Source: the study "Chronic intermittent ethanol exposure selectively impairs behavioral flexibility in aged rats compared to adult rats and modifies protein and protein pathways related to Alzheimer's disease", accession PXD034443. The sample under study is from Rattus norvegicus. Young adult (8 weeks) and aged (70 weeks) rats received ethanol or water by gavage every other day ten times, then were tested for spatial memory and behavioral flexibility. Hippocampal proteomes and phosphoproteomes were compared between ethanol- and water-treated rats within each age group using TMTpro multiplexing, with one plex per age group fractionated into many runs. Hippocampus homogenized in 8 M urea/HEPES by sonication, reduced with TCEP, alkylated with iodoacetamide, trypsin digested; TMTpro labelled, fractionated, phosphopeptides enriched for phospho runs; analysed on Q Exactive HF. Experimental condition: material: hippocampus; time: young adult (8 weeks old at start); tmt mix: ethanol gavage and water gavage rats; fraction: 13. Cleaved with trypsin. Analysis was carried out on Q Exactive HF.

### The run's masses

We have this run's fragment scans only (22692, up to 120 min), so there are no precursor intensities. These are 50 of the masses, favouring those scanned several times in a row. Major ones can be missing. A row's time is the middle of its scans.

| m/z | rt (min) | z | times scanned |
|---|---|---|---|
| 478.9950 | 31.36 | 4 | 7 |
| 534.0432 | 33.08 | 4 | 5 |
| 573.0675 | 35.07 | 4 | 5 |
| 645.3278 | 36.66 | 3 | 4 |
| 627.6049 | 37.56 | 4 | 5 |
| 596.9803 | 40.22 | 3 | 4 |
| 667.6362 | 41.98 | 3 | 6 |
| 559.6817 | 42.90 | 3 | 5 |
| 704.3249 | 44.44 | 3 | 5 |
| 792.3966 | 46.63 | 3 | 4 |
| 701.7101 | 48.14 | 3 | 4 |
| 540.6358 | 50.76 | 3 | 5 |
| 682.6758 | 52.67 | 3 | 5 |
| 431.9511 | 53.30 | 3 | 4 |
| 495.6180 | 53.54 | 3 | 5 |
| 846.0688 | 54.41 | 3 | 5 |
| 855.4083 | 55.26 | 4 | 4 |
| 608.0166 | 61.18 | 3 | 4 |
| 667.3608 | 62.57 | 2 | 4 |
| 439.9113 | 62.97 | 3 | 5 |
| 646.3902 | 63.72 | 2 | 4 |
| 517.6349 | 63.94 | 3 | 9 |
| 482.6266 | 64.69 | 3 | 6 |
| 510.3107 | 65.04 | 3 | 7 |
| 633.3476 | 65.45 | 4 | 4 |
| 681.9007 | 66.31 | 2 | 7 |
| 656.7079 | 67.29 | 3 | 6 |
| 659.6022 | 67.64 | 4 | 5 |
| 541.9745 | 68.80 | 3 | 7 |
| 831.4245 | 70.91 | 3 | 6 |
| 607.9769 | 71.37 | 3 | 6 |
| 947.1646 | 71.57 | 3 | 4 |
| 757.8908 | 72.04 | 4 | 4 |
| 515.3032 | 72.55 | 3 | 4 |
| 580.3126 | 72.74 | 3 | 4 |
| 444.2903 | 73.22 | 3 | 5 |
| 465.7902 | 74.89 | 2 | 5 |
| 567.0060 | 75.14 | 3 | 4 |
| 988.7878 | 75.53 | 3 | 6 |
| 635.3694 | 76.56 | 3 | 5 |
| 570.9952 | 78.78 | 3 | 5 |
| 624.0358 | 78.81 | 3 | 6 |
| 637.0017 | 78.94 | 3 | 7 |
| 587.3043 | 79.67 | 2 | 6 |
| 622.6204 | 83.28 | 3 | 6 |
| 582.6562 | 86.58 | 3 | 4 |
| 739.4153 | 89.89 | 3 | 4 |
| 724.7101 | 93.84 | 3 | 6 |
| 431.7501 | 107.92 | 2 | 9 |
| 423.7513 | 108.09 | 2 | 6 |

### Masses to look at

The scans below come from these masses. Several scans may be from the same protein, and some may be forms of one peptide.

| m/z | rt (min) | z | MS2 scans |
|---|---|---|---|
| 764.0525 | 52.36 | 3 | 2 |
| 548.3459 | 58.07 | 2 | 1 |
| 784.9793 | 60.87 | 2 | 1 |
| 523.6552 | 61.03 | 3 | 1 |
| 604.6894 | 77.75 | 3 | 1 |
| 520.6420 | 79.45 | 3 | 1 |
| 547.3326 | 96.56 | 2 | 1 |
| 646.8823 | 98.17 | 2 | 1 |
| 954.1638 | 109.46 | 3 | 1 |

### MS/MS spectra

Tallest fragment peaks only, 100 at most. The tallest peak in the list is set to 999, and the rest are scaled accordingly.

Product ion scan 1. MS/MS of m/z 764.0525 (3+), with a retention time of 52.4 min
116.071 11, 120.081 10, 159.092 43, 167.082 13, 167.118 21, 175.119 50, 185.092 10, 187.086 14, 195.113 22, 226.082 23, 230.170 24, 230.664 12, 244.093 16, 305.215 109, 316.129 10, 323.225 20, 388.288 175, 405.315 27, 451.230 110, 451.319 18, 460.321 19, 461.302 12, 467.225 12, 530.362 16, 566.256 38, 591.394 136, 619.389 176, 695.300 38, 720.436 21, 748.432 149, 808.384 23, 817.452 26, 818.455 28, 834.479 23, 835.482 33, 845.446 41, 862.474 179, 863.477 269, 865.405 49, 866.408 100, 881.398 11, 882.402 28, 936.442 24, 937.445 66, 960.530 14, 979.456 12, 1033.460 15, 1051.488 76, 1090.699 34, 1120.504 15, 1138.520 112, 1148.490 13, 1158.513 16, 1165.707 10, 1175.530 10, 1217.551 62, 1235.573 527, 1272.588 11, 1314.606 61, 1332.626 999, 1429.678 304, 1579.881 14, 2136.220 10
Matches:
1) K[+304.2071]WENPPPSNAGLEDFER | 0.90
2) [+304.2071]-KWENPPPSNAGLEDFER | 0.10
Localization is not certain.
Peaks accounted for, assuming the first:
imm. F 120.081
imm. W 159.092
y_1 175.119
tag ion 305.215
a_1 405.315
y_3 451.230
int PPSNA 467.225
y_4 566.256
a_2 591.394
b_2 619.389
y_5 695.300
a_3 720.436
b_3 748.432
y_6 808.384
a_4 834.479
b_4-NH3 845.446
b_4 862.474
y_7 865.405
y_8 936.442
y_9-NH3 1033.460
y_11-NH3 1217.551
y_12-NH3 1314.606

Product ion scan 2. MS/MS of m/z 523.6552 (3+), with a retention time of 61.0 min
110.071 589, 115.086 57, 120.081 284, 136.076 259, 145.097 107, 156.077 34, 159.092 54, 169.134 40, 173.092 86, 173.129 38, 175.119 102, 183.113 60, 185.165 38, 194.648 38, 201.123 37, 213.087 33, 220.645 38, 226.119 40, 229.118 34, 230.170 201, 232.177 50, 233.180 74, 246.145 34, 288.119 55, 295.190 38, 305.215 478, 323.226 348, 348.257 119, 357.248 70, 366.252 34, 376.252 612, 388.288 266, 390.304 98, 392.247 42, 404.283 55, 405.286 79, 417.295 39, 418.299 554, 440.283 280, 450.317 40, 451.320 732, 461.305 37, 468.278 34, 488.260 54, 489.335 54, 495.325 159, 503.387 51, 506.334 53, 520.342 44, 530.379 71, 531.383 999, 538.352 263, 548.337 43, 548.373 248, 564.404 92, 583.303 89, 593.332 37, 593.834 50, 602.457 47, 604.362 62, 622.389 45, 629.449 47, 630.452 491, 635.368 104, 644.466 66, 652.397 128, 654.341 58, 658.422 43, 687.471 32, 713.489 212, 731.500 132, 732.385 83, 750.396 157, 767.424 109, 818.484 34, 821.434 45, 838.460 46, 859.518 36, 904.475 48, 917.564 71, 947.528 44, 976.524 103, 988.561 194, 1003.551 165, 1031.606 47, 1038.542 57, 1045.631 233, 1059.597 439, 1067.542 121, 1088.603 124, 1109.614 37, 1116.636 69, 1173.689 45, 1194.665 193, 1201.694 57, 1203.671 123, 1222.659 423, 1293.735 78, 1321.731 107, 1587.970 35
Matches:
1) [+304.2071]-LLVTADNSK[+304.2071] | 0.99
Peaks accounted for:
int TAD 288.119
tag ion 305.215
a_1 390.304
b_1 418.299
y_1 451.320
a_2 503.387
y_2-H2O 520.342
b_2 531.383
y_2 538.352
a_3 602.457
b_3 630.452
y_3-NH3 635.368
y_3 652.397
b_4-H2O 713.489
b_4 731.500
y_4-NH3 750.396
y_4 767.424
y_5-NH3 821.434
y_5 838.460
b_6 917.564
b_7 1031.606

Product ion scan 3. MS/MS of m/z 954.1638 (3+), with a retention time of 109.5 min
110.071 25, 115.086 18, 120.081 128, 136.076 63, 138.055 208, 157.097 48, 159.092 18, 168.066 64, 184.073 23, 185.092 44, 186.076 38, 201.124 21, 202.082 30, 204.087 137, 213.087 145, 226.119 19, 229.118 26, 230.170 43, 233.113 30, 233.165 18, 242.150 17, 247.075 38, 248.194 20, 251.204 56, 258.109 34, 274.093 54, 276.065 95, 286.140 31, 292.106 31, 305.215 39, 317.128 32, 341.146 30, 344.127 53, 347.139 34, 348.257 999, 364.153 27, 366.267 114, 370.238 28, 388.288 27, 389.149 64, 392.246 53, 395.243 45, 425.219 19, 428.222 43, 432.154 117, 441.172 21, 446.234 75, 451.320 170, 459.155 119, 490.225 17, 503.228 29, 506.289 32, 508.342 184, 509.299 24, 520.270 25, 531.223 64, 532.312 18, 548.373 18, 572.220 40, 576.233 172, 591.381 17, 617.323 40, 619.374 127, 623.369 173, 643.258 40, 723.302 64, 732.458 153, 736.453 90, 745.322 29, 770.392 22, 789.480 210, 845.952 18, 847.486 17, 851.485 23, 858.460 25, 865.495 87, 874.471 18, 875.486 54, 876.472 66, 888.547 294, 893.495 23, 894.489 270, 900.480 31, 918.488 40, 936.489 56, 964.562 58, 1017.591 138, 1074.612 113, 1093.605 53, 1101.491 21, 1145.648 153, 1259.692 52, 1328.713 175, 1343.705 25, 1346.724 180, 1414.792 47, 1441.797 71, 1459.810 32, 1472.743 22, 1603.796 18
Matches:
1) [+304.2071]-NSLLGVEGANSIFTGFLLFPDMDV | 0.98
Peaks accounted for:
imm. F 120.081
y_2 233.113
int EGA 258.109
int GVE 286.140
tag ion 305.215
int PDM 344.127
y_3 364.153
int PDMD 459.155
b_2 506.289
y_5 576.233
a_3 591.381
b_3 619.374
y_6 723.302
b_4 732.458
b_5 789.480
b_6 888.547
b_7 1017.591
b_8 1074.612
b_9 1145.648
b_10 1259.692
b_11-H2O 1328.713
b_11 1346.724
b_12-H2O 1441.797
b_12 1459.810

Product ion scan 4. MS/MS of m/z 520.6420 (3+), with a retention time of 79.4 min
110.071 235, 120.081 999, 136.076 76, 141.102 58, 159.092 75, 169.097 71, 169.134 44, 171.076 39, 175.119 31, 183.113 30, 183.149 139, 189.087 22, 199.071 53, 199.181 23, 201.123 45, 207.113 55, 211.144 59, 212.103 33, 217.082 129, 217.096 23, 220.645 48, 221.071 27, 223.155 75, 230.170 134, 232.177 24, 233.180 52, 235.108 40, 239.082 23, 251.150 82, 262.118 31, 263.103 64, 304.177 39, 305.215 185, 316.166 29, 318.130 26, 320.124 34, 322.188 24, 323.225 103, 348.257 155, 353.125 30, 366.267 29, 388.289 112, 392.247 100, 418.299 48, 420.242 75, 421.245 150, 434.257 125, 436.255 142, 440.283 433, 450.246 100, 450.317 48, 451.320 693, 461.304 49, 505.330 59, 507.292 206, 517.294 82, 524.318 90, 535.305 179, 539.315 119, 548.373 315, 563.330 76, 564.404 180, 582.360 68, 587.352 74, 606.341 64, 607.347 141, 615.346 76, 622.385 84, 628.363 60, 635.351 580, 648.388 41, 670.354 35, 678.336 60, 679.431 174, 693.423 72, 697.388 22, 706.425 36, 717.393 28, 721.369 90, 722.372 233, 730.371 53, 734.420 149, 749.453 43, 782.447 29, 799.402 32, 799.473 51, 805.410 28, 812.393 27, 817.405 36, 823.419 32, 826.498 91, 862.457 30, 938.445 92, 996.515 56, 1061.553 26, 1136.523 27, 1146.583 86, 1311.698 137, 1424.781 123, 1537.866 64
Matches:
1) [+304.2071]-MAQVFDLK[+304.2071] | 0.99
Peaks accounted for:
imm. F 120.081
tag ion 305.215
b_1 436.255
y_1 451.320
b_2 507.292
y_2 564.404
b_3 635.351
y_3 679.431
a_4 706.425
b_4-NH3 717.393
b_4 734.420
y_4 826.498
b_6 996.515

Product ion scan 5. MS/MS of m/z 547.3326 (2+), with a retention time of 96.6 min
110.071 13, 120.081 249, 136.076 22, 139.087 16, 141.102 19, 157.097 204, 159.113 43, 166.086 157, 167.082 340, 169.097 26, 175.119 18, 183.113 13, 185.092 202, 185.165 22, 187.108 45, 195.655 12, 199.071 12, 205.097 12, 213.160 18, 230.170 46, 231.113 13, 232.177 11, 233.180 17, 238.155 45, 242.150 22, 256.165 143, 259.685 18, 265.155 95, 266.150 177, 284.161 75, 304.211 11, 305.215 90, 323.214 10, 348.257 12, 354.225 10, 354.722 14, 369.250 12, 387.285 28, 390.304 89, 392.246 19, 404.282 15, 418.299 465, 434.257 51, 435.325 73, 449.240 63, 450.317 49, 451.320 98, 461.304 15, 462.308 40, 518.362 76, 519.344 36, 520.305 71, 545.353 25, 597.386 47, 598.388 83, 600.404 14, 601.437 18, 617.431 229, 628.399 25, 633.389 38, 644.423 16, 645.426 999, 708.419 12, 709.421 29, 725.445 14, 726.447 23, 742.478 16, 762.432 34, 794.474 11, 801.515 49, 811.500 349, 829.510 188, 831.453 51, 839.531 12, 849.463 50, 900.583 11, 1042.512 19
Matches:
1) [+304.2071]-LQVPSVF | 0.90
Peaks accounted for:
imm. F 120.081
int PS-CO 157.097
int SV-CO 159.113
y_1 166.086
int PS-H2O 167.082
int SV-H2O 169.097
int PS 185.092
int SV 187.108
y_2 265.155
int VPS-H2O 266.150
int VPS 284.161
tag ion 305.215
a_1 390.304
b_1 418.299
y_4 449.240
a_2 518.362
a_3 617.431
b_3-NH3 628.399
b_3 645.426
b_4-NH3 725.445
b_4 742.478
a_5 801.515
b_5-H2O 811.500
b_5 829.510

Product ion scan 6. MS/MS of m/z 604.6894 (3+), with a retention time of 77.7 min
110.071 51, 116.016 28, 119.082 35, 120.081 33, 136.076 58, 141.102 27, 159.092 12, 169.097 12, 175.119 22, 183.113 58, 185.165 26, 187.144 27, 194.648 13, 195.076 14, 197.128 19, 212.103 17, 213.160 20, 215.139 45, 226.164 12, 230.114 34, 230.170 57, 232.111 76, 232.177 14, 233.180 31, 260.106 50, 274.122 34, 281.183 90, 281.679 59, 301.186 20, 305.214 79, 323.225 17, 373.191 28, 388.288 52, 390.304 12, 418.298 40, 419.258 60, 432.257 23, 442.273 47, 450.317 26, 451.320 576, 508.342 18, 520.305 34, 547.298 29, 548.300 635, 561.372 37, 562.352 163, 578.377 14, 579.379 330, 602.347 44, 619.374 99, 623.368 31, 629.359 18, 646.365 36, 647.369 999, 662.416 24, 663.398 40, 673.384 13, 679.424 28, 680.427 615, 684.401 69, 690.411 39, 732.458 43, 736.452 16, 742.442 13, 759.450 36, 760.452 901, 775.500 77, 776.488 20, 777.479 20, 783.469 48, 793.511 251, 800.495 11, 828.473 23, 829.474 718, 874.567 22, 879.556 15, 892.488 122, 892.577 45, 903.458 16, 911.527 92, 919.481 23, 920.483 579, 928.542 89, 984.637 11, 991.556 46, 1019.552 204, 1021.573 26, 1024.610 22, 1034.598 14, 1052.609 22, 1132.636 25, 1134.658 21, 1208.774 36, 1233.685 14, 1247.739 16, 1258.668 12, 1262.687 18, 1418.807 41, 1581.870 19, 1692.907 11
Matches:
1) [+304.2071]-NEVLC[+57.0215]VLTQK[+304.2071] | 0.99
Peaks accounted for:
int VL-CO 185.165
int LT-CO 187.144
int LT-H2O 197.128
int TQ-H2O 212.103
int VL 213.160
int LT 215.139
y_1^2 226.164
int TQ 230.114
int C[+57.0215]V-CO 232.111
int C[+57.0215]V 260.106
int LC[+57.0215] 274.122
y_2-NH3^2 281.679
tag ion 305.214
int VLC[+57.0215] 373.191
b_1 419.258
y_1 451.320
a_2 520.305
b_2 548.300
y_2-H2O 561.372
y_2-NH3 562.352
y_2 579.379
a_3 619.374
b_3-H2O 629.359
b_3 647.369
y_3-H2O 662.416
y_3-NH3 663.398
y_3 680.427
a_4 732.458
b_4-H2O 742.442
b_4 760.452
y_4-H2O 775.500
y_4-NH3 776.488
y_4 793.511
y_5-H2O 874.567
a_5 892.488
y_5 892.577
b_5-NH3 903.458
b_5 920.483
a_6 991.556
b_6 1019.552
y_6-H2O 1034.598
y_6 1052.609
b_7 1132.636
b_8 1233.685
y_8-NH3 1247.739

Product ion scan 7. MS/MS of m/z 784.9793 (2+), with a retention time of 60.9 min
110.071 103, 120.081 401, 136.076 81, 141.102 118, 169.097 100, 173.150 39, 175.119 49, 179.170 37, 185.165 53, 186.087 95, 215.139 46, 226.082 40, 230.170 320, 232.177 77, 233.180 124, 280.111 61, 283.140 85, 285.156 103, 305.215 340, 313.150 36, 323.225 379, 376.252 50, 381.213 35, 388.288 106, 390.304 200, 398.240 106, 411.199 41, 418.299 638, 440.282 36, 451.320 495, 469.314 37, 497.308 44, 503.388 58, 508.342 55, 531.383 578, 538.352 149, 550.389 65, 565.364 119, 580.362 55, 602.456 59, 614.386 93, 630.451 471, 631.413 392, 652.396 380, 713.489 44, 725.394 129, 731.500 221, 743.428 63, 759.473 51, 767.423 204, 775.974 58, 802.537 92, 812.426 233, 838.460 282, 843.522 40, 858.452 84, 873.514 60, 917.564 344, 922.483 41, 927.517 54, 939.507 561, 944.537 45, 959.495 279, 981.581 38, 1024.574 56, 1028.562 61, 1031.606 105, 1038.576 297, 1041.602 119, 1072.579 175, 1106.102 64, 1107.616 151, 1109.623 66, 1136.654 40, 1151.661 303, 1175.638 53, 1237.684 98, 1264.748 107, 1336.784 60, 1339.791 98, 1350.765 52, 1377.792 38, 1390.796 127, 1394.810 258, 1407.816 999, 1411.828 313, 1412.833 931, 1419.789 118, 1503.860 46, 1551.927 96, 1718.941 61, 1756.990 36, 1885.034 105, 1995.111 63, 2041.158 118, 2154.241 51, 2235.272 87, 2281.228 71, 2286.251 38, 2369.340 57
Same neutral mass as scan 2, at another charge and at about the same time. Shared peaks include that scan's b_4, b_6, b_7, y_1, y_2, y_3, y_4 and y_5.
Matches:
1) [+304.2071]-LLVTADNSK[+304.2071] | 0.99
Peaks accounted for:
tag ion 305.215
a_1 390.304
b_1 418.299
y_1 451.320
a_2 503.388
b_2 531.383
y_2 538.352
a_3 602.456
b_3 630.451
y_3 652.396
b_4-H2O 713.489
b_4 731.500
y_4 767.423
precursor-H2O^2 775.974
b_5 802.537
y_5 838.460
b_6 917.564
y_6-NH3 922.483
y_6 939.507
b_7 1031.606
y_7 1038.576
y_8 1151.661

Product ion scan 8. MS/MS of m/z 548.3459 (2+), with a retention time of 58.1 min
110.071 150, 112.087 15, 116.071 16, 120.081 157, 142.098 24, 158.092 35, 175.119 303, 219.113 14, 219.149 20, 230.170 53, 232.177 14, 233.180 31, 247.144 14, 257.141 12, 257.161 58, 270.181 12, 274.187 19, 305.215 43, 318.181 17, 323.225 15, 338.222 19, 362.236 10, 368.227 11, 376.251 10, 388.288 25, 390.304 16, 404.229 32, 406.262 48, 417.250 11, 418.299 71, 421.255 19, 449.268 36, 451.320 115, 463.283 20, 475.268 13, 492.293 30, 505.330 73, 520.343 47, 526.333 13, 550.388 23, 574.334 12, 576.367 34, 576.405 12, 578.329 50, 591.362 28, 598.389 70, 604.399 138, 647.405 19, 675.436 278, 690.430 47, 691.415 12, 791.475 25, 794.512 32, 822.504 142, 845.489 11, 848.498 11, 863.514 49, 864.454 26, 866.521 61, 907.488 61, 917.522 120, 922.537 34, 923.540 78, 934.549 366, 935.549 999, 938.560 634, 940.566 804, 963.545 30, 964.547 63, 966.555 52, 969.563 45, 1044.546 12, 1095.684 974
Matches:
1) [+304.2071]-TVVAFVR | 0.99
Peaks accounted for:
imm. R-NH3 112.087
imm. F 120.081
y_1-NH3 158.092
y_1 175.119
y_2-NH3 257.161
int VVA 270.181
y_2 274.187
tag ion 305.215
int VAF 318.181
y_3-NH3 404.229
b_1 406.262
int VVAF 417.250
y_3 421.255
y_4-NH3 475.268
y_4 492.293
b_2 505.330
y_5-NH3 574.334
a_3 576.405
y_5 591.362
b_3 604.399
b_4 675.436
y_6 690.430
a_5 794.512
b_5 822.504
precursor 1095.684

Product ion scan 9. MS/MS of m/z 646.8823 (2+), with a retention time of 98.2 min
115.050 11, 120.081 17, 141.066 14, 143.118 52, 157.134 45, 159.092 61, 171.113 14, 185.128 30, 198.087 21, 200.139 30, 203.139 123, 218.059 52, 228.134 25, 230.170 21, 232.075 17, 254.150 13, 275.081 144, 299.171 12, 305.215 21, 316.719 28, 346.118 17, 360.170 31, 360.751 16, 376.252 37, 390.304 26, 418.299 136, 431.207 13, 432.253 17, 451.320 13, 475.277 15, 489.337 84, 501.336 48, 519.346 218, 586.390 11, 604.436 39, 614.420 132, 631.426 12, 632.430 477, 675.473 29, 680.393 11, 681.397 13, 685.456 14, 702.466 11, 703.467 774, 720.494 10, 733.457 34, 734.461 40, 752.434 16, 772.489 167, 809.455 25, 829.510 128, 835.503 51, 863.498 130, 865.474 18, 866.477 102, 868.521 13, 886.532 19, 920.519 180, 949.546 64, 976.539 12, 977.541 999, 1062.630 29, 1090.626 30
Matches:
1) [+304.2071]-LTLAC[+57.0215]GGIAL | 0.99
Peaks accounted for:
int GG 115.050
int GI-CO 143.118
int GI 171.113
y_2-H2O 185.128
y_2 203.139
int C[+57.0215]G 218.059
int GGI 228.134
int AC[+57.0215] 232.075
int C[+57.0215]GG 275.081
int GGIA 299.171
tag ion 305.215
int AC[+57.0215]GG 346.118
a_1 390.304
b_1 418.299
b_2-H2O 501.336
b_2 519.346
a_3 604.436
b_3-H2O 614.420
b_3 632.430
a_4 675.473
b_4-H2O 685.456
b_4 703.467
a_5 835.503
b_5 863.498
b_6 920.519
a_7 949.546
b_7 977.541
a_8 1062.630
b_8 1090.626

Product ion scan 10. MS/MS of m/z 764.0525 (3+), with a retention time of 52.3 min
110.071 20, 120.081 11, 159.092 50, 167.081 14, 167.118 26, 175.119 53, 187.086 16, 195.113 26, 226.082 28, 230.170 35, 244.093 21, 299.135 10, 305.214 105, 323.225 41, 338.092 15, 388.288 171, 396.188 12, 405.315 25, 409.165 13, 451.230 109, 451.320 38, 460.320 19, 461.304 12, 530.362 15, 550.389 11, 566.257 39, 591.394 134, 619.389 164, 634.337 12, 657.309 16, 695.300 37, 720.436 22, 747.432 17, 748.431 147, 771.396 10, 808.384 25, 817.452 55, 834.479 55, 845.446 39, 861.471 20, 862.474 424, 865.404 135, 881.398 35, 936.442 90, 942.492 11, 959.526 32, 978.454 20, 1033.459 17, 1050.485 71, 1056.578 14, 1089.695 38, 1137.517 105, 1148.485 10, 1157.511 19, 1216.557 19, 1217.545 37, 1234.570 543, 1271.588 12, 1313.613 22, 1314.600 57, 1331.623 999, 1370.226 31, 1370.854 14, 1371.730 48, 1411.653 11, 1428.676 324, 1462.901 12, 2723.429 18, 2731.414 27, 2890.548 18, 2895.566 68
The same precursor as scan 1 and at about the same time. A modification may sit on another residue here, which would move the fragments between the two sites. Shared peaks include scan 1's b_4, y_1, y_3, y_4, y_5, y_6, y_7 and y_8.
Matches:
1) [+304.2071]-KWENPPPSNAGLEDFER | 0.85
2) K[+304.2071]WENPPPSNAGLEDFER | 0.10
Localization is not certain.
Peaks accounted for, assuming the first:
imm. F 120.081
imm. W 159.092
int PP-CO 167.118
y_1 175.119
int PP 195.113
int EN-H2O 226.082
int EN 244.093
int PSN 299.135
tag ion 305.214
int PPSN 396.188
a_1 405.315
y_3 451.230
y_4 566.257
a_2 591.394
b_2 619.389
y_12-H2O^2 657.309
y_5 695.300
a_3 720.436
b_3 748.431
y_6 808.384
a_4 834.479
b_4-NH3 845.446
b_4 862.474
y_7 865.404
y_8 936.442
b_5-NH3 942.492
b_5 959.526
y_9-NH3 1033.459
y_9 1050.485
b_6 1056.578
y_10 1137.517
y_11-H2O 1216.557
y_11-NH3 1217.545
y_11 1234.570
y_12-H2O 1313.613
y_12-NH3 1314.600
y_12 1331.623
y_13-NH3 1411.653
y_13 1428.676

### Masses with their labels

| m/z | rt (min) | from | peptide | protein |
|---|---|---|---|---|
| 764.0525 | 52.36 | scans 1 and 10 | K[+304.2071]WENPPPSNAGLEDFER (site uncertain) | Prkacb |
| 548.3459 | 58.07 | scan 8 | [+304.2071]-TVVAFVR | Slc4a10 |
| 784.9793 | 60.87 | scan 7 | [+304.2071]-LLVTADNSK[+304.2071] | Slc4a10 |
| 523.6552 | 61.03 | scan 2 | [+304.2071]-LLVTADNSK[+304.2071] | Slc4a10 |
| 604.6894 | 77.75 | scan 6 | [+304.2071]-NEVLC[+57.0215]VLTQK[+304.2071] | Gsdme |
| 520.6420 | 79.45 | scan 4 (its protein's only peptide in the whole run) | [+304.2071]-MAQVFDLK[+304.2071] | Pikfyve (rests on one peptide) |
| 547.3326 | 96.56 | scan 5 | [+304.2071]-LQVPSVF | Slc4a10 (or a close relative) |
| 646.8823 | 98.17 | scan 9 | [+304.2071]-LTLAC[+57.0215]GGIAL | Cct6a |
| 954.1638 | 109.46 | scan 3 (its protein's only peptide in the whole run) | [+304.2071]-NSLLGVEGANSIFTGFLLFPDMDV | C1qb (rests on one peptide) |

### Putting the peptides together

- Scans 2, 5, 7 and 8: 3 peptides of Sodium-driven chloride bicarbonate exchanger (Slc4a10, Q80ZA5). These scans cover residues 344-350, 785-791 and 1096-1104 of its 1117 residues. 1 of the peptides could also come from a close relative.